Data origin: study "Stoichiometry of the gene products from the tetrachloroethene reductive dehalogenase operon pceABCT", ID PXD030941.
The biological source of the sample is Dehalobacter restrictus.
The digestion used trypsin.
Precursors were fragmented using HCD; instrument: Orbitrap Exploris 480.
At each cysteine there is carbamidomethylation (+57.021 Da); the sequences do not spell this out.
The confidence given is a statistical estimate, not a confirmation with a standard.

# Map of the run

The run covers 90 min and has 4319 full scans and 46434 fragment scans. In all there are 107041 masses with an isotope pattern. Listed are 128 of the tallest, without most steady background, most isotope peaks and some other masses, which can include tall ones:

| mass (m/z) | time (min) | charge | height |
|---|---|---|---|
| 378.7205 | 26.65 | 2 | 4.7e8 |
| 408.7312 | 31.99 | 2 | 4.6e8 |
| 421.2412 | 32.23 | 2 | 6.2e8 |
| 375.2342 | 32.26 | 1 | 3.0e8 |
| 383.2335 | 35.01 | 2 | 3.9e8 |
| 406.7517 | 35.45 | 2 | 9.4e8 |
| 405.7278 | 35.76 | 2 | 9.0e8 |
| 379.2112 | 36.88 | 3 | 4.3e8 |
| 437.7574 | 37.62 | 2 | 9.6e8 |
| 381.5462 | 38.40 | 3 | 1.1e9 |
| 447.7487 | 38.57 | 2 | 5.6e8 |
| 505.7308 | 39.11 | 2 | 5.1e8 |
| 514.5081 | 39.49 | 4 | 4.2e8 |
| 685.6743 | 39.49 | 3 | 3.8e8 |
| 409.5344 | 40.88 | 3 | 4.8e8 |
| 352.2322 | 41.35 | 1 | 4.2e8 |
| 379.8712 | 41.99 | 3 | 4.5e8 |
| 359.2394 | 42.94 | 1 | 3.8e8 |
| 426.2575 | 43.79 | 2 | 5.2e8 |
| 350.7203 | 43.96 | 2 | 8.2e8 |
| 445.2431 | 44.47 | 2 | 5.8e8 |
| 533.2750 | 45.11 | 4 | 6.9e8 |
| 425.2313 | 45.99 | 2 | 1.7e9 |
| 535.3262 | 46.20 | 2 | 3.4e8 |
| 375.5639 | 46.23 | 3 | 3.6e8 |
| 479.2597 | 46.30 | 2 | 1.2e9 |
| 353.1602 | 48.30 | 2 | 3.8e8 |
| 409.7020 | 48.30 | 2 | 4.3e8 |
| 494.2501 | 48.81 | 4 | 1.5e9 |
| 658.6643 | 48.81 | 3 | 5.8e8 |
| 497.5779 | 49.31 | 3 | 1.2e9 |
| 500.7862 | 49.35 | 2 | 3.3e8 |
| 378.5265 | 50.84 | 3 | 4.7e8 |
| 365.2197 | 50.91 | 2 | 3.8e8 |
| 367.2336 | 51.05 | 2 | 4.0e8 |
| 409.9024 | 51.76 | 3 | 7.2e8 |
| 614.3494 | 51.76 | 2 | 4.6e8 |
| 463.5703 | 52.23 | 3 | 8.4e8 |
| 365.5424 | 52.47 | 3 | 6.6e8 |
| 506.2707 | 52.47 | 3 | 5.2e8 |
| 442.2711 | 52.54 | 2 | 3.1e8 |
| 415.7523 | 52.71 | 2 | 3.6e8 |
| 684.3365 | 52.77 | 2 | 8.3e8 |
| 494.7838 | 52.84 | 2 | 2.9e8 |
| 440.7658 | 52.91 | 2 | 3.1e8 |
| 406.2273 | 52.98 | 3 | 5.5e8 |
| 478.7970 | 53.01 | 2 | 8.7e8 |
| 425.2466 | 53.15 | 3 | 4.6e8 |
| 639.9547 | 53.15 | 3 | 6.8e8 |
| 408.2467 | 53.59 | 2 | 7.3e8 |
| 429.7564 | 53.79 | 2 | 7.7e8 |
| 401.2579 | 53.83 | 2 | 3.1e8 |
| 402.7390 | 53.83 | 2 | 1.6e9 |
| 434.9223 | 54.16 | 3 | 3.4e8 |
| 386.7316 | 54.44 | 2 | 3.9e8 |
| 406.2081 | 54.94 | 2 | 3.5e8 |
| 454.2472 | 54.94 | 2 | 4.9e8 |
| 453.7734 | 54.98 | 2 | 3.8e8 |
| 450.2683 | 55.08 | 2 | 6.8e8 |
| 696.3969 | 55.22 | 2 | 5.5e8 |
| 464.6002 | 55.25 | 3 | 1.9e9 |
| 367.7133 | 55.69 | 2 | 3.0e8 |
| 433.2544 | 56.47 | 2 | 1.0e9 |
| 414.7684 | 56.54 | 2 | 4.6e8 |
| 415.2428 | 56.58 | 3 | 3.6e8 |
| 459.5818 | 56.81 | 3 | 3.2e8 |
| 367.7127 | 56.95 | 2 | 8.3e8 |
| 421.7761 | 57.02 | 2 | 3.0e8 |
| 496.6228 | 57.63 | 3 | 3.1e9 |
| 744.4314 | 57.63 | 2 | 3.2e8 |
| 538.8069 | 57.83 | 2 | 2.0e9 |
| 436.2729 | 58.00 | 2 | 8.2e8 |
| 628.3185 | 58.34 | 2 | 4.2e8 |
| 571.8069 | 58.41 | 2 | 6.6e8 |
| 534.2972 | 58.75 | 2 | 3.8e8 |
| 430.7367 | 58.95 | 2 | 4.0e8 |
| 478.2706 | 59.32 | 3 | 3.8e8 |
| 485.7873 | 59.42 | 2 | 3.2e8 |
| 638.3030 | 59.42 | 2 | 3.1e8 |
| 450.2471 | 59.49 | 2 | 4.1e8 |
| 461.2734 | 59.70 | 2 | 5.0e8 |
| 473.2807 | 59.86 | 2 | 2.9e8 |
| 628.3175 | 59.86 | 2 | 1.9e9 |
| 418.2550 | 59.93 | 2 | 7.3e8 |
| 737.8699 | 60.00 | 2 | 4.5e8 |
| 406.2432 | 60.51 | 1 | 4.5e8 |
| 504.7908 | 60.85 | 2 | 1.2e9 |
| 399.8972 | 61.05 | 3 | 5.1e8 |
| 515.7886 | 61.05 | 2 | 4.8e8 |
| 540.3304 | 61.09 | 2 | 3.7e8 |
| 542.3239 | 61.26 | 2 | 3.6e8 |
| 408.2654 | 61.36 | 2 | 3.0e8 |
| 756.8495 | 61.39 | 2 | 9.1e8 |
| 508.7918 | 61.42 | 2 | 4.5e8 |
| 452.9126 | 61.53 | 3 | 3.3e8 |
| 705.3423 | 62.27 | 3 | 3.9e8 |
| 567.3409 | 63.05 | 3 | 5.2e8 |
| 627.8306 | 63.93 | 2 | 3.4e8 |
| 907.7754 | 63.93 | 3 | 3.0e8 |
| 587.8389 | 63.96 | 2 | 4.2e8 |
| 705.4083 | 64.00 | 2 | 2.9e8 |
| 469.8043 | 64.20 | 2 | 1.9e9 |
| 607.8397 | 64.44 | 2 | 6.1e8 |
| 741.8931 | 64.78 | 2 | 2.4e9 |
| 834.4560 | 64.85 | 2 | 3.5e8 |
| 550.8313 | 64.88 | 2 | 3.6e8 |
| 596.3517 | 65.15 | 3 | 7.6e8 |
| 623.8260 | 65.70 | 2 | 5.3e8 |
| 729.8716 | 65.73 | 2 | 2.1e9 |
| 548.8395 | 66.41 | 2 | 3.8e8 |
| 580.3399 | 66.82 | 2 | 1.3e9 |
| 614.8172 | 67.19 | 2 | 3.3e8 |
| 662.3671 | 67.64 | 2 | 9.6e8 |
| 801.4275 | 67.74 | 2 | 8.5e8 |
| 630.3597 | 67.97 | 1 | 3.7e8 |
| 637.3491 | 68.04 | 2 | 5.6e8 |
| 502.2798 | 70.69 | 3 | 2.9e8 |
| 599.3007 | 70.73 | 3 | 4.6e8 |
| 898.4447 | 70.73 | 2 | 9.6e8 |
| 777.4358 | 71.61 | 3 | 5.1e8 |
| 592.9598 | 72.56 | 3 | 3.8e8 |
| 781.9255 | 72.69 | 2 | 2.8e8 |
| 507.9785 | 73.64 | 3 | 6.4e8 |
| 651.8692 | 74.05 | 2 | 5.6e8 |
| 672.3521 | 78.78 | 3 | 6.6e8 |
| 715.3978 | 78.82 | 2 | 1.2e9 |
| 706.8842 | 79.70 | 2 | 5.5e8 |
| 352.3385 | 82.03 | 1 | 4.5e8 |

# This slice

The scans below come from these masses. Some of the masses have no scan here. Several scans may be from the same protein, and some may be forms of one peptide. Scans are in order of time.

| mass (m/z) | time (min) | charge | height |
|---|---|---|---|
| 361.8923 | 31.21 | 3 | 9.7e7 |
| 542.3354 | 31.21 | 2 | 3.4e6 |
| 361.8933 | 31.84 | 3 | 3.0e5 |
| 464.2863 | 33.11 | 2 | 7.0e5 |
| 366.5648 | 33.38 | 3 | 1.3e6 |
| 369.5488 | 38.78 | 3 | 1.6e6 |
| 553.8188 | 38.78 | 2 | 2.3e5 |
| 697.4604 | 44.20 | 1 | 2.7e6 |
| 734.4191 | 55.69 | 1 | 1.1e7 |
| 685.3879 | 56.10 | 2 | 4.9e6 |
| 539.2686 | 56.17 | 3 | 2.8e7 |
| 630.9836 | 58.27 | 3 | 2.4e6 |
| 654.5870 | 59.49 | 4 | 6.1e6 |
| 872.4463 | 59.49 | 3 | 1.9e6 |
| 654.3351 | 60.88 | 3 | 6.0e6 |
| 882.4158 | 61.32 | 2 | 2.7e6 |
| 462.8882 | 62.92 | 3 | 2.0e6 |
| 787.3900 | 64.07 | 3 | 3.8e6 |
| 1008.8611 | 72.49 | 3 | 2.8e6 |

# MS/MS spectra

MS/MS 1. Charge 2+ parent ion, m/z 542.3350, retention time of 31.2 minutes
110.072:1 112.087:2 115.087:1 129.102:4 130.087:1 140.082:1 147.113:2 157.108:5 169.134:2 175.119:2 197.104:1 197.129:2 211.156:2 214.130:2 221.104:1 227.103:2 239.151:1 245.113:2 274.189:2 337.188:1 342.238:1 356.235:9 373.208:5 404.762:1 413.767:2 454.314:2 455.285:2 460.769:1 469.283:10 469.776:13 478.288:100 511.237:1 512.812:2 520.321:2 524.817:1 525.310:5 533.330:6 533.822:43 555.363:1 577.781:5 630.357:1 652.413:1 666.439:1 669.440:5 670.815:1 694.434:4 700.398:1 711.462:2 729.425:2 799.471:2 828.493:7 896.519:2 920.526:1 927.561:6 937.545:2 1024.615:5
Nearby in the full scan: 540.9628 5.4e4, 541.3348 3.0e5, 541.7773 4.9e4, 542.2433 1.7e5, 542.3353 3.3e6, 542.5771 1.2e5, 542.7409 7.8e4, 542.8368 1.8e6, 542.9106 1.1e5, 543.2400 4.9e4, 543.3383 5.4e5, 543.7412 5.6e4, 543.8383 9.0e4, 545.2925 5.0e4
Suggested sequence: RVVVTRPEK (confidence 0.99)
Source protein: uroporphyrinogen-III C-methyltransferase (cobA, A0A857DLD4)
Peaks accounted for:
110.072 1 ?
112.087 2 Imm-R-NH3
115.087 1 ?
129.102 4 y1-H2O
130.087 1 y1-NH3
140.082 1 ?
147.113 2 y1
157.108 5 ?
169.134 2 ?
175.119 2 ?
197.104 1 ?
197.129 2 ?
211.156 2 ?
214.130 2 ?
221.104 1 ?
227.103 2 ?
239.151 1 b2-NH3
245.113 2 ?
274.189 2 ?
337.188 1 ?
342.238 1 ?
356.235 9 b6++
373.208 5 y3
404.762 1 b7++
413.767 2 ?
454.314 2 b4
455.285 2 y8-H2O++
460.769 1 b8-NH3++
469.283 10 b8++
469.776 13 ?
478.288 100 ?
511.237 1 ?
512.812 2 ?
520.321 2 ?
524.817 1 ?
525.310 5 ?
533.330 6 precursor-H2O++
533.822 43 precursor-NH3++
555.363 1 b5
577.781 5 ?
630.357 1 y5
652.413 1 ?
666.439 1 ?
669.440 5 ?
670.815 1 ?
694.434 4 b6-NH3
700.398 1 ?
711.462 2 b6
729.425 2 y6
799.471 2 ?
828.493 7 y7
896.519 2 ?
920.526 1 b8-NH3
927.561 6 y8
937.545 2 ?
1024.615 5 ?

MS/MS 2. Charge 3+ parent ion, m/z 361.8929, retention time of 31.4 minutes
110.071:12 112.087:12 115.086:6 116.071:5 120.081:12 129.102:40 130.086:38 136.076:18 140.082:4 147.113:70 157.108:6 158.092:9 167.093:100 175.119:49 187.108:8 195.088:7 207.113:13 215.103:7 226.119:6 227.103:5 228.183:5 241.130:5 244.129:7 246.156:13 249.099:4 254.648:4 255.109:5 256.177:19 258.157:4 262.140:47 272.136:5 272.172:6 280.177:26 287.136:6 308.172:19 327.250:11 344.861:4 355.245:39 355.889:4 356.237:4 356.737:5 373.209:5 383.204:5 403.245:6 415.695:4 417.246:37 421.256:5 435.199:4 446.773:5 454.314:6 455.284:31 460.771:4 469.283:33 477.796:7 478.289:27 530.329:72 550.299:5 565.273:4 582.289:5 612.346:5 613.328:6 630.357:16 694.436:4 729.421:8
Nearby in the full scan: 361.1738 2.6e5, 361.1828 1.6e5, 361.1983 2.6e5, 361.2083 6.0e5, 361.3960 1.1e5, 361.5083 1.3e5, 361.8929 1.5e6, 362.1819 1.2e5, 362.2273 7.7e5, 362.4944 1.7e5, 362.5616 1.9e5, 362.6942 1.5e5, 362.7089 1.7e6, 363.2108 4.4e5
The same neutral mass as scan 1, in a different charge state and at about the same time. The peaks in common include that scan's b4, b6++, b8++, y1, y3, y5 and y6.
Suggested sequence: RVVVTRPEK (confidence 0.99)
Source protein: uroporphyrinogen-III C-methyltransferase (cobA, A0A857DLD4)
Peaks accounted for:
110.071 12 ?
112.087 12 Imm-R-NH3
115.086 6 ?
116.071 5 ?
120.081 12 b2-NH3++
129.102 40 y1-H2O
130.086 38 y1-NH3
136.076 18 ?
140.082 4 ?
147.113 70 y1
157.108 6 ?
158.092 9 ?
167.093 100 ?
175.119 49 ?
187.108 8 y3++
195.088 7 ?
207.113 13 ?
215.103 7 ?
226.119 6 ?
227.103 5 ?
228.183 5 a2
241.130 5 ?
244.129 7 ?
246.156 13 ?
249.099 4 ?
254.648 4 ?
255.109 5 ?
256.177 19 b2
258.157 4 ?
262.140 47 ?
272.136 5 ?
272.172 6 ?
280.177 26 ?
287.136 6 ?
308.172 19 ?
327.250 11 a3
344.861 4 ?
355.245 39 b3
355.889 4 precursor-H2O+++
356.237 4 b6++
356.737 5 ?
373.209 5 y3
383.204 5 internal RPE
403.245 6 ?
415.695 4 ?
417.246 37 ?
421.256 5 ?
435.199 4 ?
446.773 5 ?
454.314 6 b4
455.284 31 y8-H2O++
460.771 4 b8-NH3++
469.283 33 b8++
477.796 7 ?
478.289 27 ?
530.329 72 ?
550.299 5 ?
565.273 4 ?
582.289 5 ?
612.346 5 y5-H2O
613.328 6 y5-NH3
630.357 16 y5
694.436 4 b6-NH3
729.421 8 y6

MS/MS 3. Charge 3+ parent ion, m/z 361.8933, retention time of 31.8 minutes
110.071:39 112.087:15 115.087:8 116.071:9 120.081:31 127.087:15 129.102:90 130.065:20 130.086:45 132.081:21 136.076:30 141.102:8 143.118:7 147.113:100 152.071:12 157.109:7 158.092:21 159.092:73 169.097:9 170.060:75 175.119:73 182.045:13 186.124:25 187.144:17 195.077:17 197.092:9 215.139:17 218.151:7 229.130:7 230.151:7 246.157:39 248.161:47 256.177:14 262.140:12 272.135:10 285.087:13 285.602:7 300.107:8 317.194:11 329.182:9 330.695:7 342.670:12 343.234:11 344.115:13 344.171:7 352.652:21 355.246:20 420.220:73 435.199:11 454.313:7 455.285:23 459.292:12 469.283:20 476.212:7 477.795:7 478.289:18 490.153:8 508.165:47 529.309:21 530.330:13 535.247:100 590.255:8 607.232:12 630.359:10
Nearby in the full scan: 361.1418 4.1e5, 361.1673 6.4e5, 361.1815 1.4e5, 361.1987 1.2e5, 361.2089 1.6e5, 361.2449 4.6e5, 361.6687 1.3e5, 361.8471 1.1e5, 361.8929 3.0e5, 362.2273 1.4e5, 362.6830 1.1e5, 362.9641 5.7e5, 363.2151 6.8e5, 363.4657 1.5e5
Same precursor as scan 2 and at about the same time. Recurring here: that scan's b2, b3, b4, b8++, y1 and y5.
Suggested sequence: RVVVTRPEK (confidence 0.99)
Source protein: uroporphyrinogen-III C-methyltransferase (cobA, A0A857DLD4)
Peaks accounted for:
110.071 39 ?
112.087 15 Imm-R-NH3
115.087 8 ?
116.071 9 ?
120.081 31 b2-NH3++
127.087 15 ?
129.102 90 y1-H2O
130.065 20 ?
130.086 45 y1-NH3
132.081 21 ?
136.076 30 ?
141.102 8 ?
143.118 7 ?
147.113 100 y1
152.071 12 ?
157.109 7 ?
158.092 21 ?
159.092 73 ?
169.097 9 ?
170.060 75 ?
175.119 73 ?
182.045 13 ?
186.124 25 ?
187.144 17 ?
195.077 17 ?
197.092 9 ?
215.139 17 ?
218.151 7 ?
229.130 7 ?
230.151 7 ?
246.157 39 ?
248.161 47 ?
256.177 14 b2
262.140 12 ?
272.135 10 ?
285.087 13 ?
285.602 7 ?
300.107 8 ?
317.194 11 ?
329.182 9 ?
330.695 7 ?
342.670 12 ?
343.234 11 ?
344.115 13 ?
344.171 7 ?
352.652 21 ?
355.246 20 b3
420.220 73 ?
435.199 11 ?
454.313 7 b4
455.285 23 ?
459.292 12 ?
469.283 20 b8++
476.212 7 ?
477.795 7 ?
478.289 18 ?
490.153 8 ?
508.165 47 ?
529.309 21 y4
530.330 13 ?
535.247 100 ?
590.255 8 ?
607.232 12 ?
630.359 10 y5

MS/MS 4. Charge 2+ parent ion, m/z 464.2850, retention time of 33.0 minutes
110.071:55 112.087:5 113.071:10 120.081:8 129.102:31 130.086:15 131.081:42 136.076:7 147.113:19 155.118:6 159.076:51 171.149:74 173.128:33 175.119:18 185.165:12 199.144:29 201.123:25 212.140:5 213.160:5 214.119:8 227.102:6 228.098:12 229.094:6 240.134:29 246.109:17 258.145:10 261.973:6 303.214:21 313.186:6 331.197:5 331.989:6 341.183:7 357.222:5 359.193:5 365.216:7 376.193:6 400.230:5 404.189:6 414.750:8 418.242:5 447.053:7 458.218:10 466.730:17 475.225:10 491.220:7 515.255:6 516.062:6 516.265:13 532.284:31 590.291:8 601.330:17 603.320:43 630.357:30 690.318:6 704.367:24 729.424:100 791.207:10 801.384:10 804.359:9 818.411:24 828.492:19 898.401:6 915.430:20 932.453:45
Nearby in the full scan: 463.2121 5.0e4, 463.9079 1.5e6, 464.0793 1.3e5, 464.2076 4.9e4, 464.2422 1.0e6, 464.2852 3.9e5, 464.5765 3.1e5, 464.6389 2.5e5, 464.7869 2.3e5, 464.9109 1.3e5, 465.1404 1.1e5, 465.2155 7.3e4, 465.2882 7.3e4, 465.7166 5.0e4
Relative to scan 1, the neutral mass is about 156.10 Da lighter. Recurring here: that scan's y1, y5, y6 and y7.
Suggested sequence: VVVTRPEK (confidence 0.98)
Source protein: uroporphyrinogen-III C-methyltransferase (cobA, A0A857DLD4)
Peaks accounted for:
110.071 55 ?
112.087 5 Imm-R-NH3
113.071 10 ?
120.081 8 ?
129.102 31 y1-H2O
130.086 15 y1-NH3
131.081 42 ?
136.076 7 ?
147.113 19 y1
155.118 6 ?
159.076 51 ?
171.149 74 a2
173.128 33 ?
175.119 18 ?
185.165 12 ?
199.144 29 b2
201.123 25 ?
212.140 5 ?
213.160 5 ?
214.119 8 ?
227.102 6 ?
228.098 12 ?
229.094 6 ?
240.134 29 ?
246.109 17 ?
258.145 10 y2-H2O
261.973 6 ?
303.214 21 ?
313.186 6 ?
331.197 5 ?
331.989 6 ?
341.183 7 ?
357.222 5 internal VTR
359.193 5 ?
365.216 7 y6++
376.193 6 ?
400.230 5 ?
404.189 6 ?
414.750 8 y7++
418.242 5 ?
447.053 7 ?
458.218 10 ?
466.730 17 ?
475.225 10 ?
491.220 7 ?
515.255 6 ?
516.062 6 ?
516.265 13 ?
532.284 31 ?
590.291 8 ?
601.330 17 ?
603.320 43 ?
630.357 30 y5
690.318 6 ?
704.367 24 ?
729.424 100 y6
791.207 10 ?
801.384 10 ?
804.359 9 ?
818.411 24 ?
828.492 19 y7
898.401 6 ?
915.430 20 ?
932.453 45 ?

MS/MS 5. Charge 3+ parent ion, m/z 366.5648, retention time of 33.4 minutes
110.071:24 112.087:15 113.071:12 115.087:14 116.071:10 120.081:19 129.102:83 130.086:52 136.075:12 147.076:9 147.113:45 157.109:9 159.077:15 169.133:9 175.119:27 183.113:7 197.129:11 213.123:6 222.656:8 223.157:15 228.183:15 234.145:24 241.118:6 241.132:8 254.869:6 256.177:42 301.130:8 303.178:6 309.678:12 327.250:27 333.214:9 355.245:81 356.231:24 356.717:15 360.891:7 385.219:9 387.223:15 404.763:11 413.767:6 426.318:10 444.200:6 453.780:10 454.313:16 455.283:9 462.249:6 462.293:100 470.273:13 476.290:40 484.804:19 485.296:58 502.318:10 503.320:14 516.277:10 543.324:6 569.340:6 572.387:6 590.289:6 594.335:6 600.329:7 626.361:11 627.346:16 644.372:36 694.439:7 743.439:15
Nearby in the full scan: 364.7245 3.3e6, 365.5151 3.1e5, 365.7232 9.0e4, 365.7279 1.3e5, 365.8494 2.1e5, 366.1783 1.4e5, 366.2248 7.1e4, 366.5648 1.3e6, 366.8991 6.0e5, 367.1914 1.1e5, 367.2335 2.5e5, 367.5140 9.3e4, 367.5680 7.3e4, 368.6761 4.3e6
Against scan 3, the neutral mass is about 14.01 Da heavier. Recurring here: scan 3's b2, b3, b4 and y1. Shifted by that mass, divided by the ion's charge: that scan's b8++ to 476.29, y4 to 543.32, y5 to 644.37.
Suggested sequence: RVVVTRPE[+14.0157]K (confidence 0.90)
Source protein: uroporphyrinogen-III C-methyltransferase (cobA, A0A857DLD4)
Peaks accounted for:
110.071 24 ?
112.087 15 Imm-R-NH3
113.071 12 ?
115.087 14 ?
116.071 10 ?
120.081 19 b2-NH3++
129.102 83 y1-H2O
130.086 52 y1-NH3
136.075 12 ?
147.076 9 ?
147.113 45 y1
157.109 9 ?
159.077 15 ?
169.133 9 ?
175.119 27 ?
183.113 7 ?
197.129 11 ?
213.123 6 internal PE[+14.0157]-CO
222.656 8 ?
223.157 15 ?
228.183 15 a2
234.145 24 ?
241.118 6 internal PE[+14.0157]
241.132 8 ?
254.869 6 ?
256.177 42 b2
301.130 8 ?
303.178 6 ?
309.678 12 ?
327.250 27 a3
333.214 9 ?
355.245 81 b3
356.231 24 b6++
356.717 15 ?
360.891 7 precursor-NH3+++
385.219 9 ?
387.223 15 y3
404.763 11 b7++
413.767 6 ?
426.318 10 a4
444.200 6 ?
453.780 10 ?
454.313 16 b4
455.283 9 ?
462.249 6 ?
462.293 100 ?
470.273 13 ?
476.290 40 b8++
484.804 19 ?
485.296 58 ?
502.318 10 ?
503.320 14 ?
516.277 10 ?
543.324 6 y4
569.340 6 ?
572.387 6 ?
590.289 6 ?
594.335 6 ?
600.329 7 ?
626.361 11 y5-H2O
627.346 16 y5-NH3
644.372 36 y5
694.439 7 b6-NH3
743.439 15 y6

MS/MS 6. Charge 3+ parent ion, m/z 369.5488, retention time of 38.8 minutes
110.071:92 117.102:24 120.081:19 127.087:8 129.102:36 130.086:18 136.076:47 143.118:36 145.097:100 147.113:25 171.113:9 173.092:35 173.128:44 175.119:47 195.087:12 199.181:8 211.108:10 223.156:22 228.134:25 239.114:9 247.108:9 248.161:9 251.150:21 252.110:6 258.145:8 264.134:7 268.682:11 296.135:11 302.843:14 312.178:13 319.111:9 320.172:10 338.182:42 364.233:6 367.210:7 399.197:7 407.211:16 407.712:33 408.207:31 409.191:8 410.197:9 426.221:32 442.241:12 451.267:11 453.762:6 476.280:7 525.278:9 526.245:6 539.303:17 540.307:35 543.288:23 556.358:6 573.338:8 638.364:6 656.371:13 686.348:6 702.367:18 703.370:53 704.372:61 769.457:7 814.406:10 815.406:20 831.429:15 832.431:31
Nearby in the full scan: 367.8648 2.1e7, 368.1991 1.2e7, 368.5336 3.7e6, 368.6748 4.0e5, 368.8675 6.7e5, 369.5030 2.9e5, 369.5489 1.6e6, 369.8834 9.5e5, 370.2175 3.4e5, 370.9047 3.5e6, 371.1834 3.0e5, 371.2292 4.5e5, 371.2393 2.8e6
Suggested sequence: SLHIITGHTK (confidence 0.99)
Source protein: uroporphyrinogen-III C-methyltransferase (cobA, A0A857DLD4)
Peaks accounted for:
110.071 92 Imm-H
117.102 24 ?
120.081 19 ?
127.087 8 ?
129.102 36 y1-H2O
130.086 18 y1-NH3
136.076 47 ?
143.118 36 ?
145.097 100 ?
147.113 25 y1
171.113 9 ?
173.092 35 ?
173.128 44 a2
175.119 47 ?
195.087 12 ?
199.181 8 ?
211.108 10 ?
223.156 22 ?
228.134 25 ?
239.114 9 ?
247.108 9 ?
248.161 9 y2
251.150 21 ?
252.110 6 ?
258.145 8 ?
264.134 7 ?
268.682 11 ?
296.135 11 internal TGH
302.843 14 y8+++
312.178 13 ?
319.111 9 ?
320.172 10 b3-H2O
338.182 42 b3
364.233 6 internal LHI
367.210 7 y3-H2O
399.197 7 ?
407.211 16 ?
407.712 33 ?
408.207 31 ?
409.191 8 ?
410.197 9 ?
426.221 32 ?
442.241 12 y4
451.267 11 b4
453.762 6 y8++
476.280 7 ?
525.278 9 y5-H2O
526.245 6 ?
539.303 17 ?
540.307 35 ?
543.288 23 y5
556.358 6 ?
573.338 8 ?
638.364 6 y6-H2O
656.371 13 y6
686.348 6 ?
702.367 18 ?
703.370 53 ?
704.372 61 ?
769.457 7 y7
814.406 10 ?
815.406 20 ?
831.429 15 ?
832.431 31 ?

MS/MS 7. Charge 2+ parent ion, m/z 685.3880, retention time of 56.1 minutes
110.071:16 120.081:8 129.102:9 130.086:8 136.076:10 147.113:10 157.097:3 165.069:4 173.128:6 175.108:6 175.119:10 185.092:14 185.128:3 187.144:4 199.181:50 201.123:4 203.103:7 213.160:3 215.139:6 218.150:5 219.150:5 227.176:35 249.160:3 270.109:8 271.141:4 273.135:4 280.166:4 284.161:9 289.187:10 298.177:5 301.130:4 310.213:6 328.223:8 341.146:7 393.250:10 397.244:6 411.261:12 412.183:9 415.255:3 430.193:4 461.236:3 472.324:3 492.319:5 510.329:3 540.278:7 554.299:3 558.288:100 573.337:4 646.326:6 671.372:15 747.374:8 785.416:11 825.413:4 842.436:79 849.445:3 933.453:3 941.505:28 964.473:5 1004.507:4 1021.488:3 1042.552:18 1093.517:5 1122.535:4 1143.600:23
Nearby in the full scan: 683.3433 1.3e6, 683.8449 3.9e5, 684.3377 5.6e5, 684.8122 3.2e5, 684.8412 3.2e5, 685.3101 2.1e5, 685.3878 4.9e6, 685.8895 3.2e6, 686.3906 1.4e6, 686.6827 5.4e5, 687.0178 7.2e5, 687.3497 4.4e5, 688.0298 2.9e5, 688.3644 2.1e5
Suggested sequence: LLTTVGNLPGDAAK (confidence 0.99)
Source protein: uroporphyrinogen-III C-methyltransferase (cobA, A0A857DLD4)
Peaks accounted for:
110.071 16 ?
120.081 8 ?
129.102 9 y1-H2O
130.086 8 y1-NH3
136.076 10 ?
147.113 10 y1
157.097 3 internal VG
165.069 4 ?
173.128 6 ?
175.108 6 internal TT-CO
175.119 10 ?
185.092 14 internal TT-H2O
185.128 3 ?
187.144 4 internal LT-CO
199.181 50 a2
201.123 4 y2-NH3
203.103 7 internal TT
213.160 3 ?
215.139 6 internal LT
218.150 5 y2
219.150 5 ?
227.176 35 b2
249.160 3 ?
270.109 8 internal PGD
271.141 4 internal VGN
273.135 4 ?
280.166 4 ?
284.161 9 ?
289.187 10 y3
298.177 5 ?
301.130 4 ?
310.213 6 b3-H2O
328.223 8 b3
341.146 7 internal PGDA
393.250 10 ?
397.244 6 ?
411.261 12 b4-H2O
412.183 9 internal PGDAA
415.255 3 internal LTTV
430.193 4 ?
461.236 3 y5
472.324 3 ?
492.319 5 ?
510.329 3 b5-H2O
540.278 7 y6-H2O
554.299 3 ?
558.288 100 y6
573.337 4 ?
646.326 6 ?
671.372 15 y7
747.374 8 ?
785.416 11 y8
825.413 4 y9-NH3
842.436 79 y9
849.445 3 ?
933.453 3 ?
941.505 28 y10
964.473 5 ?
1004.507 4 ?
1021.488 3 ?
1042.552 18 y11
1093.517 5 ?
1122.535 4 ?
1143.600 23 y12

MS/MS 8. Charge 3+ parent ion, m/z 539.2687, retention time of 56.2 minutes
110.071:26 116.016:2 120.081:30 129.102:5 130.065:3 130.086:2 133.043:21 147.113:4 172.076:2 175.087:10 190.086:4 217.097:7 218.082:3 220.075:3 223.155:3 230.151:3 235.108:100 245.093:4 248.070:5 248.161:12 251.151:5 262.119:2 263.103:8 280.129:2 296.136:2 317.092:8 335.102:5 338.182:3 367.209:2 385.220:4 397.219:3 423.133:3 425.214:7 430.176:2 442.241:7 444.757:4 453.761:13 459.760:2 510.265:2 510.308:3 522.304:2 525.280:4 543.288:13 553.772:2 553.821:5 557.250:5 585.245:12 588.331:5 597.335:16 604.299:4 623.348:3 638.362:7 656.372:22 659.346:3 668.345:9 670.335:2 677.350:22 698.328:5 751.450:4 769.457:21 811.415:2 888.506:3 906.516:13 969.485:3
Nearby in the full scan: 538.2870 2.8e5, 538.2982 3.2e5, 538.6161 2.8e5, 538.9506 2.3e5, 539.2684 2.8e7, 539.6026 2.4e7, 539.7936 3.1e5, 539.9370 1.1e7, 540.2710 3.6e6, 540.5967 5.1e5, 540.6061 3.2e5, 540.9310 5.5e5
Relative to scan 6, the neutral mass is about 509.16 Da heavier. Shared peaks include that scan's y1, y2, y4, y5, y6, y7 and y8++.
Suggested sequence: DFCSSLHIITGHTK (confidence 0.99)
Source protein: uroporphyrinogen-III C-methyltransferase (cobA, A0A857DLD4)
Peaks accounted for:
110.071 26 Imm-H
116.016 2 ?
120.081 30 Imm-F
129.102 5 y1-H2O
130.065 3 ?
130.086 2 y1-NH3
133.043 21 Imm-C(cam)
147.113 4 y1
172.076 2 ?
175.087 10 ?
190.086 4 ?
217.097 7 ?
218.082 3 ?
220.075 3 internal CS-CO
223.155 3 internal LH-CO
230.151 3 y2-H2O
235.108 100 a2
245.093 4 b2-H2O
248.070 5 internal CS
248.161 12 y2
251.151 5 internal LH
262.119 2 ?
263.103 8 b2
280.129 2 ?
296.136 2 internal TGH
317.092 8 internal CSS-H2O
335.102 5 internal CSS
338.182 3 internal SLH
367.209 2 y3-H2O
385.220 4 y3
397.219 3 ?
423.133 3 b3
425.214 7 y4-NH3
430.176 2 ?
442.241 7 y4
444.757 4 y8-H2O++
453.761 13 y8++
459.760 2 ?
510.265 2 ?
510.308 3 y9++
522.304 2 ?
525.280 4 y5-H2O
543.288 13 y5
553.772 2 ?
553.821 5 y10++
557.250 5 ?
585.245 12 ?
588.331 5 y11-H2O++
597.335 16 y11++
604.299 4 ?
623.348 3 ?
638.362 7 y6-H2O
656.372 22 y6
659.346 3 ?
668.345 9 y12-H2O++
670.335 2 ?
677.350 22 y12++
698.328 5 ?
751.450 4 y7-H2O
769.457 21 y7
811.415 2 ?
888.506 3 y8-H2O
906.516 13 y8
969.485 3 ?

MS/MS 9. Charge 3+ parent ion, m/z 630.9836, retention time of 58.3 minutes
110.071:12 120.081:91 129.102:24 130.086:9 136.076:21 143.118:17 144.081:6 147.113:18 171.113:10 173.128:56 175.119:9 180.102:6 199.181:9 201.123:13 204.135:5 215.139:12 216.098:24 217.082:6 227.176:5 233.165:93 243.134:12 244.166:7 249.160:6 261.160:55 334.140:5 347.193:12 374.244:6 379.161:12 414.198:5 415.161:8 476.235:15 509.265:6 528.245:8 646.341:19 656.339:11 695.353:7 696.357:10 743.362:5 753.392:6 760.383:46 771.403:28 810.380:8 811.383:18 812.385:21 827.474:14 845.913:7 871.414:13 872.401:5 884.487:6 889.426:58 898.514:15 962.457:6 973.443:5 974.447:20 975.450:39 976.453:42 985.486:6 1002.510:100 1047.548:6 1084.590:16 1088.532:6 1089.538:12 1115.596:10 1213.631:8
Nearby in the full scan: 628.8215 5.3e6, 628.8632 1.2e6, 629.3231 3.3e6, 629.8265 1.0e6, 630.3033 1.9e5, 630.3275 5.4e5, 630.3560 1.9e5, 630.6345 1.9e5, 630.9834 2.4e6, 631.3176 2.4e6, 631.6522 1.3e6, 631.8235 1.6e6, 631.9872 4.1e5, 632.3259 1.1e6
Suggested sequence: SLSENFEWAGERPLAGK (confidence 0.90)
Source protein: uroporphyrinogen-III C-methyltransferase (cobA, A0A857DLD4)
Peaks accounted for:
110.071 12 ?
120.081 91 Imm-F
129.102 24 y1-H2O
130.086 9 y1-NH3
136.076 21 ?
143.118 17 ?
144.081 6 ?
147.113 18 y1
171.113 10 ?
173.128 56 a2
175.119 9 ?
180.102 6 ?
199.181 9 ?
201.123 13 b2
204.135 5 y2
215.139 12 ?
216.098 24 ?
217.082 6 ?
227.176 5 ?
233.165 93 ?
243.134 12 ?
244.166 7 ?
249.160 6 ?
261.160 55 ?
334.140 5 ?
347.193 12 ?
374.244 6 ?
379.161 12 ?
414.198 5 ?
415.161 8 ?
476.235 15 ?
509.265 6 ?
528.245 8 ?
646.341 19 ?
656.339 11 ?
695.353 7 ?
696.357 10 ?
743.362 5 ?
753.392 6 ?
760.383 46 ?
771.403 28 ?
810.380 8 ?
811.383 18 ?
812.385 21 ?
827.474 14 y8
845.913 7 y15++
871.414 13 ?
872.401 5 ?
884.487 6 ?
889.426 58 ?
898.514 15 y9
962.457 6 ?
973.443 5 ?
974.447 20 ?
975.450 39 ?
976.453 42 ?
985.486 6 ?
1002.510 100 ?
1047.548 6 ?
1084.590 16 y10
1088.532 6 ?
1089.538 12 ?
1115.596 10 ?
1213.631 8 y11

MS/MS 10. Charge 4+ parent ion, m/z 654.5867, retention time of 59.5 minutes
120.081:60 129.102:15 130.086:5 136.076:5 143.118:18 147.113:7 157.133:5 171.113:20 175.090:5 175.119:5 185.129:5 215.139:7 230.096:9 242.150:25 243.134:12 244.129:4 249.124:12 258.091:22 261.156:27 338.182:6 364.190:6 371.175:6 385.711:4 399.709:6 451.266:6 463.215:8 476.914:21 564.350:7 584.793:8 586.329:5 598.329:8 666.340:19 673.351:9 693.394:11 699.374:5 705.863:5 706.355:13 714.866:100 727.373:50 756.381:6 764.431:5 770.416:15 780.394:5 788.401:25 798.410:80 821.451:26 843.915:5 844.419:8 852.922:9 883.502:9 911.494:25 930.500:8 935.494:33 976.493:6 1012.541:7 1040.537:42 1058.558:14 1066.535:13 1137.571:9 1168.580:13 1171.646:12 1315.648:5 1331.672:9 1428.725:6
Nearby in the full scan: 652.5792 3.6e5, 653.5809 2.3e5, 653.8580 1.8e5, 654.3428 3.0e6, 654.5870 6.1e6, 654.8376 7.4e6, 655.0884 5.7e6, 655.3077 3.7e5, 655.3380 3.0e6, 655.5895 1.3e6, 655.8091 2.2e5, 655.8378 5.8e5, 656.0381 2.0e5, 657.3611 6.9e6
Suggested sequence: VRDLGGEALEFPCIQTRPISDNK (confidence 0.99)
Source protein: uroporphyrinogen-III C-methyltransferase (cobA, A0A857DLD4)
Peaks accounted for:
120.081 60 b2-NH3++
129.102 15 y1-H2O
130.086 5 y1-NH3
136.076 5 ?
143.118 18 ?
147.113 7 y1
157.133 5 internal AL-CO
171.113 20 ?
175.090 5 ?
175.119 5 ?
185.129 5 internal AL
215.139 7 internal LE-CO
230.096 9 internal PC-CO
242.150 25 ?
243.134 12 internal LE
244.129 4 y2-NH3
249.124 12 ?
258.091 22 internal PC
261.156 27 y2
338.182 6 ?
364.190 6 b7++
371.175 6 internal PCI
385.711 4 ?
399.709 6 b8++
451.266 6 ?
463.215 8 y4
476.914 21 y12+++
564.350 7 ?
584.793 8 ?
586.329 5 y10++
598.329 8 b6
666.340 19 y11++
673.351 9 y6
693.394 11 ?
699.374 5 a7
705.863 5 y12-H2O++
706.355 13 y12-NH3++
714.866 100 y12++
727.373 50 b7
756.381 6 internal PCIQTR
764.431 5 ?
770.416 15 a8
780.394 5 b8-H2O
788.401 25 y13++
798.410 80 b8
821.451 26 ?
843.915 5 y14-H2O++
844.419 8 y14-H2O++ iso1
852.922 9 y14++
883.502 9 a9
911.494 25 b9
930.500 8 y8
935.494 33 ?
976.493 6 ?
1012.541 7 a10
1040.537 42 b10
1058.558 14 y9
1066.535 13 y19++
1137.571 9 ?
1168.580 13 ?
1171.646 12 y10
1315.648 5 ?
1331.672 9 y11
1428.725 6 y12
Further peaks fit a co-eluting peptide: GLAMNGAEIIYR/2 at m/z 654.34, with b2 (171.11), y1 (175.12), b3 (242.15), y2 (338.18), y3 (451.27), y4 (564.35), y5 (693.39), y6 (764.43), y7 (821.45), y8 (935.49), y10 (1137.57)

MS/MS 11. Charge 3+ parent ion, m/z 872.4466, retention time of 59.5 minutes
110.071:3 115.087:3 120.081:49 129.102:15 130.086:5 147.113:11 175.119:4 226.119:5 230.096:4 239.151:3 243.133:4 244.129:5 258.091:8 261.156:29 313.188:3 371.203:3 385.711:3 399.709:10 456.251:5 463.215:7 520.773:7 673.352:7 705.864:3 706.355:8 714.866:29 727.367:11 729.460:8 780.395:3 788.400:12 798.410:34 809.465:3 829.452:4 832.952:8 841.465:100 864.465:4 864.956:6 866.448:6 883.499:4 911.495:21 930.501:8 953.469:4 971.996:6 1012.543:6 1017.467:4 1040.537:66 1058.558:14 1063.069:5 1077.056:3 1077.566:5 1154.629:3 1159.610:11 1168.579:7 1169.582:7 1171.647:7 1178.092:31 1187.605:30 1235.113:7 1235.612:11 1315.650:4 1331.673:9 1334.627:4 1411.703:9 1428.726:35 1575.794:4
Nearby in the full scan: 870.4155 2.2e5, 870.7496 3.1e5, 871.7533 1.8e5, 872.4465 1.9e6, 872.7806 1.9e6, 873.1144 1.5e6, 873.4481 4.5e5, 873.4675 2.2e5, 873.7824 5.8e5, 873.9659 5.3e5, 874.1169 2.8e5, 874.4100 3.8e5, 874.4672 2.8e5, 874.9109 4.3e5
Same neutral mass as scan 10, in a different charge state and at about the same time. Shared peaks include that scan's y6, y8, y9, y10, y11, y12, y12++ and y13++.
Suggested sequence: VRDLGGEALEFPCIQTRPISDNK (confidence 0.99)
Source protein: uroporphyrinogen-III C-methyltransferase (cobA, A0A857DLD4)
Peaks accounted for:
110.071 3 ?
115.087 3 ?
120.081 49 b2-NH3++
129.102 15 y1-H2O
130.086 5 y1-NH3
147.113 11 y1
175.119 4 ?
226.119 5 ?
230.096 4 internal PC-CO
239.151 3 b2-NH3
243.133 4 internal LE
244.129 5 y2-NH3
258.091 8 internal PC
261.156 29 y2
313.188 3 ?
371.203 3 b3
385.711 3 ?
399.709 10 b8++
456.251 5 b9++
463.215 7 y4
520.773 7 b10++
673.352 7 y6
705.864 3 y12-H2O++
706.355 8 y12-NH3++
714.866 29 y12++
727.367 11 b7
729.460 8 ?
780.395 3 b8-H2O
788.400 12 y13++
798.410 34 b8
809.465 3 ?
829.452 4 y7
832.952 8 ?
841.465 100 ?
864.465 4 ?
864.956 6 ?
866.448 6 precursor-H2O+++
883.499 4 a9
911.495 21 b9
930.501 8 y8
953.469 4 ?
971.996 6 b17++
1012.543 6 a10
1017.467 4 ?
1040.537 66 b10
1058.558 14 y9
1063.069 5 ?
1077.056 3 b19++
1077.566 5 b19++ iso1
1154.629 3 ?
1159.610 11 a11
1168.579 7 ?
1169.582 7 ?
1171.647 7 y10
1178.092 31 b21++
1187.605 30 b11
1235.113 7 b22++
1235.612 11 b22++ iso1
1315.650 4 ?
1331.673 9 y11
1334.627 4 ?
1411.703 9 y12-NH3
1428.726 35 y12
1575.794 4 y13

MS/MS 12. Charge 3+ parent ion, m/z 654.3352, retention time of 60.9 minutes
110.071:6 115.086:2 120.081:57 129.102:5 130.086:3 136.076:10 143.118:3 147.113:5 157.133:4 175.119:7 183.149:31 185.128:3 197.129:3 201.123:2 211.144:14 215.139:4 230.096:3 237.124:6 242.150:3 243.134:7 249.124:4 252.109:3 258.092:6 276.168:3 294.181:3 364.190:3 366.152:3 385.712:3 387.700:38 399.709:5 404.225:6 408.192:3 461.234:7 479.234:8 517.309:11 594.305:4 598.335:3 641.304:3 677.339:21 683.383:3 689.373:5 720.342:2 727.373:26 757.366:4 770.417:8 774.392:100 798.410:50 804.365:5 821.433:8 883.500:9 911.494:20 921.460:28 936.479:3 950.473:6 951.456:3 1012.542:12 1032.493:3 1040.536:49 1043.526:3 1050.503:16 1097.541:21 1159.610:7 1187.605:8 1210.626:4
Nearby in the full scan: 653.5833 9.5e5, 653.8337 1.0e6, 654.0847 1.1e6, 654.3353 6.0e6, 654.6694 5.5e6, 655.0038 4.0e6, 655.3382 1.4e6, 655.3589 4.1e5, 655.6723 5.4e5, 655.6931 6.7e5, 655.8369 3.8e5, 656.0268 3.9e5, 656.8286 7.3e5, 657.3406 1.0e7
Against scan 10, the neutral mass is about 654.33 Da lighter. Recurring here: scan 10's b6, b7, b7++, b8, b8++, b9 and b10. Moved by the same mass: scan 10's y8 to 276.17 (y2 here), y9 to 404.23 (y3 here), y10 to 517.31 (y4 here), y11 to 677.34 (y5 here), y12 to 774.39 (y6 here).
Suggested sequence: VRDLGGEALEFPCIQTR (confidence 0.99)
Source protein: uroporphyrinogen-III C-methyltransferase (cobA, A0A857DLD4)
Peaks accounted for:
110.071 6 ?
115.086 2 ?
120.081 57 b2-NH3++
129.102 5 ?
130.086 3 ?
136.076 10 ?
143.118 3 ?
147.113 5 ?
157.133 4 internal AL-CO
175.119 7 y1
183.149 31 ?
185.128 3 internal AL
197.129 3 ?
201.123 2 ?
211.144 14 ?
215.139 4 internal LE-CO
230.096 3 internal PC-CO
237.124 6 ?
242.150 3 internal IQ
243.134 7 internal LE
249.124 4 ?
252.109 3 ?
258.092 6 internal PC
276.168 3 y2
294.181 3 ?
364.190 3 b7++
366.152 3 ?
385.712 3 ?
387.700 38 y6++
399.709 5 b8++
404.225 6 y3
408.192 3 ?
461.234 7 y7++
479.234 8 ?
517.309 11 y4
594.305 4 b11++
598.335 3 b6
641.304 3 ?
677.339 21 y5
683.383 3 ?
689.373 5 ?
720.342 2 ?
727.373 26 b7
757.366 4 y6-NH3
770.417 8 a8
774.392 100 y6
798.410 50 b8
804.365 5 ?
821.433 8 ?
883.500 9 a9
911.494 20 b9
921.460 28 y7
936.479 3 ?
950.473 6 ?
951.456 3 ?
1012.542 12 a10
1032.493 3 y8-H2O
1040.536 49 b10
1043.526 3 ?
1050.503 16 y8
1097.541 21 ?
1159.610 7 a11
1187.605 8 b11
1210.626 4 ?

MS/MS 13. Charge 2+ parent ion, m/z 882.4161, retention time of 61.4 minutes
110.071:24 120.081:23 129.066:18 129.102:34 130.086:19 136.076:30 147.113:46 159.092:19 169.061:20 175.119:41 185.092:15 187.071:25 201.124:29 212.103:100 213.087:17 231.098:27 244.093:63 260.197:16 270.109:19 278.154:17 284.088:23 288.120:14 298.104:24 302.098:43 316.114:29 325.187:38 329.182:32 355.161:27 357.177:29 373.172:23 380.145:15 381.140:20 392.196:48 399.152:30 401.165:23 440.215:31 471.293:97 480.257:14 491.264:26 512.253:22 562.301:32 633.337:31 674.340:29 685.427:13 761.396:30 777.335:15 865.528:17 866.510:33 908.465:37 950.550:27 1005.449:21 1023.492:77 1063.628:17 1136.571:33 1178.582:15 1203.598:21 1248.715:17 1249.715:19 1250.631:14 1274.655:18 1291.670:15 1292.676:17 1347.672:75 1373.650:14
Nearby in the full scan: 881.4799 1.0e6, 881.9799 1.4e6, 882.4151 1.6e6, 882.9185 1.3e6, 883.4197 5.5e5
Suggested sequence: EGETPNIDFQAAVNMK (confidence 0.99)
Source protein: uroporphyrinogen-III C-methyltransferase (cobA, A0A857DLD4)
Peaks accounted for:
110.071 24 ?
120.081 23 Imm-F
129.066 18 ?
129.102 34 y1-H2O
130.086 19 y1-NH3
136.076 30 ?
147.113 46 y1
159.092 19 ?
169.061 20 b2-H2O
175.119 41 ?
185.092 15 ?
187.071 25 b2
201.124 29 ?
212.103 100 ?
213.087 17 ?
231.098 27 ?
244.093 63 ?
260.197 16 ?
270.109 19 ?
278.154 17 y2
284.088 23 ?
288.120 14 a3
298.104 24 b3-H2O
302.098 43 ?
316.114 29 b3
325.187 38 internal PNI
329.182 32 ?
355.161 27 ?
357.177 29 ?
373.172 23 ?
380.145 15 ?
381.140 20 ?
392.196 48 y3
399.152 30 b4-H2O
401.165 23 ?
440.215 31 internal PNID
471.293 97 ?
480.257 14 ?
491.264 26 y4
512.253 22 y9++
562.301 32 y5
633.337 31 y6
674.340 29 y12++
685.427 13 ?
761.396 30 y7
777.335 15 ?
865.528 17 ?
866.510 33 ?
908.465 37 y8
950.550 27 ?
1005.449 21 ?
1023.492 77 y9
1063.628 17 ?
1136.571 33 y10
1178.582 15 ?
1203.598 21 ?
1248.715 17 ?
1249.715 19 ?
1250.631 14 ?
1274.655 18 ?
1291.670 15 ?
1292.676 17 ?
1347.672 75 y12
1373.650 14 ?
Further peaks fit a co-eluting peptide: EGDVLNALHQTLPNIK/2 at m/z 881.48, with y2 (260.20), b3 (302.10), b4 (401.17), y4 (471.29), y6 (685.43), y9 (1063.63), b11 (1178.58), b12 (1291.67)

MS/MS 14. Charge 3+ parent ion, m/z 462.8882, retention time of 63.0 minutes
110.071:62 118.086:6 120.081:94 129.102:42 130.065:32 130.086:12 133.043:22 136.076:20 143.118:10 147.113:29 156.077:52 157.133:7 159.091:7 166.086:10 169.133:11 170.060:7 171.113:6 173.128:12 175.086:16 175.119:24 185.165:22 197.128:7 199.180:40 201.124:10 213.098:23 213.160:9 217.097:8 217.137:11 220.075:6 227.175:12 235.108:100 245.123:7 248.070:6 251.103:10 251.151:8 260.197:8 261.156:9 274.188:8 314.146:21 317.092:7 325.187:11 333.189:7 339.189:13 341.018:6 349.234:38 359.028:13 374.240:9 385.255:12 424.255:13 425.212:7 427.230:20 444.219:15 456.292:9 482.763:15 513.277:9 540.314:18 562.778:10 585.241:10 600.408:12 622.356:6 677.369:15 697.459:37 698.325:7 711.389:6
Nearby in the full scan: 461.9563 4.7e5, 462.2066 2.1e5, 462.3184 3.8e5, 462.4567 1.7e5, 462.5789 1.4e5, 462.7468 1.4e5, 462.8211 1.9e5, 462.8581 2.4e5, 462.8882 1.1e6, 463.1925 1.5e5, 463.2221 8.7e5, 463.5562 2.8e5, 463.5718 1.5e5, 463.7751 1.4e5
Relative to scan 8, this peptide measures about 229.14 Da lighter. Moved by the same mass: scan 8's y3 to 156.08 (y1 here), y4 to 213.10 (y2 here), y5 to 314.15 (y3 here), y6 to 427.23 (y4 here), y7 to 540.31 (y5 here).
Suggested sequence: DFCSSLHIITGH (confidence 0.99)
Source protein: uroporphyrinogen-III C-methyltransferase (cobA, A0A857DLD4)
Peaks accounted for:
110.071 62 Imm-H
118.086 6 ?
120.081 94 Imm-F
129.102 42 ?
130.065 32 ?
130.086 12 ?
133.043 22 Imm-C(cam)
136.076 20 ?
143.118 10 ?
147.113 29 ?
156.077 52 y1
157.133 7 ?
159.091 7 ?
166.086 10 ?
169.133 11 ?
170.060 7 ?
171.113 6 ?
173.128 12 ?
175.086 16 ?
175.119 24 ?
185.165 22 ?
197.128 7 ?
199.180 40 ?
201.124 10 ?
213.098 23 y2
213.160 9 ?
217.097 8 ?
217.137 11 ?
220.075 6 ?
227.175 12 ?
235.108 100 a2
245.123 7 ?
248.070 6 ?
251.103 10 ?
251.151 8 ?
260.197 8 ?
261.156 9 ?
274.188 8 ?
314.146 21 y3
317.092 7 ?
325.187 11 ?
333.189 7 ?
339.189 13 y6++
341.018 6 ?
349.234 38 ?
359.028 13 ?
374.240 9 ?
385.255 12 ?
424.255 13 ?
425.212 7 internal SSLH
427.230 20 y4
444.219 15 ?
456.292 9 ?
482.763 15 y9++
513.277 9 ?
540.314 18 y5
562.778 10 y10++
585.241 10 ?
600.408 12 ?
622.356 6 ?
677.369 15 y6
697.459 37 ?
698.325 7 ?
711.389 6 ?

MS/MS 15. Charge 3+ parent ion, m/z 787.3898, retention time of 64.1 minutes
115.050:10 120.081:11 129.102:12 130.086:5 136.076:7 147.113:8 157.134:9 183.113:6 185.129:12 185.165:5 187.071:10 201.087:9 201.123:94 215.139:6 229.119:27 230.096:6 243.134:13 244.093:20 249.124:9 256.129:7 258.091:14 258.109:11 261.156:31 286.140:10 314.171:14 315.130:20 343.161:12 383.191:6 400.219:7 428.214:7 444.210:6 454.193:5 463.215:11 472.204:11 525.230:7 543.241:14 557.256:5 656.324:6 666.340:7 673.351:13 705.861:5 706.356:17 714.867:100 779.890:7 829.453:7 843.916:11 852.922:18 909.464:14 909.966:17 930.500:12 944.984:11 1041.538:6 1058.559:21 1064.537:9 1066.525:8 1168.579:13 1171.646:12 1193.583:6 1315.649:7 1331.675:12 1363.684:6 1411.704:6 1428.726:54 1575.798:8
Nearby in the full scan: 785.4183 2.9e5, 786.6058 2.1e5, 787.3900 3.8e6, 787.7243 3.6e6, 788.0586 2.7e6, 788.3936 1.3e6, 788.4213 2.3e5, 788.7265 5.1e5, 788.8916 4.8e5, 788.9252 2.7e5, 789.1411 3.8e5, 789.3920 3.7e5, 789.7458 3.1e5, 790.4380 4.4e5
Compared with scan 10, the neutral mass is about 255.17 Da lighter. Recurring here: that scan's y9, y10, y11, y11++, y12, y12++, y14++ and y19++. Moved by the same mass: scan 10's b6 to 343.16 (b4 here), b7 to 472.20 (b5 here), b8 to 543.24 (b6 here), b9 to 656.32 (b7 here).
Suggested sequence: DLGGEALEFPCIQTRPISDNK (confidence 0.99)
Source protein: uroporphyrinogen-III C-methyltransferase (cobA, A0A857DLD4)
Peaks accounted for:
115.050 10 internal GG
120.081 11 Imm-F
129.102 12 y1-H2O
130.086 5 y1-NH3
136.076 7 ?
147.113 8 y1
157.134 9 internal AL-CO
183.113 6 ?
185.129 12 internal AL
185.165 5 ?
187.071 10 internal GE
201.087 9 internal EA
201.123 94 a2
215.139 6 internal LE-CO
229.119 27 b2
230.096 6 internal PC-CO
243.134 13 internal LE
244.093 20 internal GGE
249.124 9 ?
256.129 7 ?
258.091 14 internal PC
258.109 11 internal GEA
261.156 31 y2
286.140 10 b3
314.171 14 internal EAL
315.130 20 internal GGEA
343.161 12 b4
383.191 6 ?
400.219 7 ?
428.214 7 ?
444.210 6 a5
454.193 5 b5-H2O
463.215 11 y4
472.204 11 b5
525.230 7 b6-H2O
543.241 14 b6
557.256 5 ?
656.324 6 b7
666.340 7 y11++
673.351 13 y6
705.861 5 y12-H2O++
706.356 17 y12-NH3++
714.867 100 y12++
779.890 7 y13-NH3++
829.453 7 y7
843.916 11 y14-H2O++
852.922 18 y14++
909.464 14 y15++
909.966 17 y15++ iso1
930.500 12 y8
944.984 11 y16++
1041.538 6 y9-NH3
1058.559 21 y9
1064.537 9 ?
1066.525 8 y19++
1168.579 13 ?
1171.646 12 y10
1193.583 6 ?
1315.649 7 ?
1331.675 12 y11
1363.684 6 ?
1411.704 6 y12-NH3
1428.726 54 y12
1575.798 8 y13

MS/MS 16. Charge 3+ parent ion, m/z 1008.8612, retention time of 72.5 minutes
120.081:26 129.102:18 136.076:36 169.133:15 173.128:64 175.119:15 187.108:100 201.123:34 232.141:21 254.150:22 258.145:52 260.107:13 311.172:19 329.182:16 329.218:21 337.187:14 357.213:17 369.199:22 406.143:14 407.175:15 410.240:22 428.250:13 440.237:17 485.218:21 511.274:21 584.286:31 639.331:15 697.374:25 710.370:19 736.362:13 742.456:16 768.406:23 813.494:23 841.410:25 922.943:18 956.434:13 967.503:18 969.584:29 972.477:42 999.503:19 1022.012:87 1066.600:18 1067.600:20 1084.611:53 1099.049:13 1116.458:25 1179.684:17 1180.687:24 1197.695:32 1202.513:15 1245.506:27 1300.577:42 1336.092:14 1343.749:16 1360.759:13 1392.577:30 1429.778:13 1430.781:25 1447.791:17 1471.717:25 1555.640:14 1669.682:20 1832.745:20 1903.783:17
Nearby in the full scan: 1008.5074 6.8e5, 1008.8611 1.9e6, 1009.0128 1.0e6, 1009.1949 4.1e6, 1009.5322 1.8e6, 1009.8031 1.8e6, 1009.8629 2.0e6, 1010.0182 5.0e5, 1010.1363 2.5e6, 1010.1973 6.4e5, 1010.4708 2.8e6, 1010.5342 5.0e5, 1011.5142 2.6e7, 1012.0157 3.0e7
Suggested sequence: GGEELELLHEHQVPFEVVPGVTSAIAVPA (confidence 0.85) / something unlisted (confidence 0.15)
Source protein: uroporphyrinogen-III C-methyltransferase (cobA, A0A857DLD4)
Peaks accounted for:
120.081 26 Imm-F
129.102 18 ?
136.076 36 ?
169.133 15 ?
173.128 64 ?
175.119 15 ?
187.108 100 y2
201.123 34 ?
232.141 21 ?
254.150 22 internal VPG
258.145 52 internal GVT
260.107 13 ?
311.172 19 ?
329.182 16 ?
329.218 21 ?
337.187 14 ?
357.213 17 y4
369.199 22 ?
406.143 14 ?
407.175 15 ?
410.240 22 ?
428.250 13 ?
440.237 17 ?
485.218 21 ?
511.274 21 ?
584.286 31 ?
639.331 15 ?
697.374 25 ?
710.370 19 ?
736.362 13 b13++
742.456 16 ?
768.406 23 ?
813.494 23 ?
841.410 25 ?
922.943 18 b16++
956.434 13 ?
967.503 18 ?
969.584 29 ?
972.477 42 b17++
999.503 19 ?
1022.012 87 b18++
1066.600 18 ?
1067.600 20 ?
1084.611 53 ?
1099.049 13 b20++
1116.458 25 ?
1179.684 17 ?
1180.687 24 y13
1197.695 32 ?
1202.513 15 ?
1245.506 27 ?
1300.577 42 ?
1336.092 14 ?
1343.749 16 ?
1360.759 13 ?
1392.577 30 ?
1429.778 13 ?
1430.781 25 ?
1447.791 17 ?
1471.717 25 b13
1555.640 14 ?
1669.682 20 ?
1832.745 20 ?
1903.783 17 ?

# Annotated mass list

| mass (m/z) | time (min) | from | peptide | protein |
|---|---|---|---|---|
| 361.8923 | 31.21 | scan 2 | RVVVTRPEK | cobA |
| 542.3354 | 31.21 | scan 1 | RVVVTRPEK | cobA |
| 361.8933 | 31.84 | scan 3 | RVVVTRPEK | cobA |
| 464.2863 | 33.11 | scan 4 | VVVTRPEK | cobA |
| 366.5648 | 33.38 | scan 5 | RVVVTRPE[+14.0157]K | cobA |
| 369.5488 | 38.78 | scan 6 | SLHIITGHTK | cobA |
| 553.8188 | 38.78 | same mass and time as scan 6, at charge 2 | SLHIITGHTK | cobA |
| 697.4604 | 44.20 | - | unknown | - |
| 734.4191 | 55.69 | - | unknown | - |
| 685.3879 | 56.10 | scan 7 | LLTTVGNLPGDAAK | cobA |
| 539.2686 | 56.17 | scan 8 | DFCSSLHIITGHTK | cobA |
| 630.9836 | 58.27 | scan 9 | SLSENFEWAGERPLAGK | cobA |
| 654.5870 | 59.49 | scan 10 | VRDLGGEALEFPCIQTRPISDNK | cobA |
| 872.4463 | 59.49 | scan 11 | VRDLGGEALEFPCIQTRPISDNK | cobA |
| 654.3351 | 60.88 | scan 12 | VRDLGGEALEFPCIQTR | cobA |
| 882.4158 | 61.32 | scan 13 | EGETPNIDFQAAVNMK | cobA |
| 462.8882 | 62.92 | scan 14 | DFCSSLHIITGH | cobA |
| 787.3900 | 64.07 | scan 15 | DLGGEALEFPCIQTRPISDNK | cobA |
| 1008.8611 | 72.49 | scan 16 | GGEELELLHEHQVPFEVVPGVTSAIAVPA | cobA |

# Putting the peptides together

- Scans 1, 2, 3, 4, 5, 6, 7, 8, 9, 10, 11, 12, 13, 14, 15 and 16: 12 peptides of uroporphyrinogen-III C-methyltransferase (cobA, A0A857DLD4). These scans cover residues 101-129, 139-168, 212-225, 241-266 and 275-297 of its 500 residues.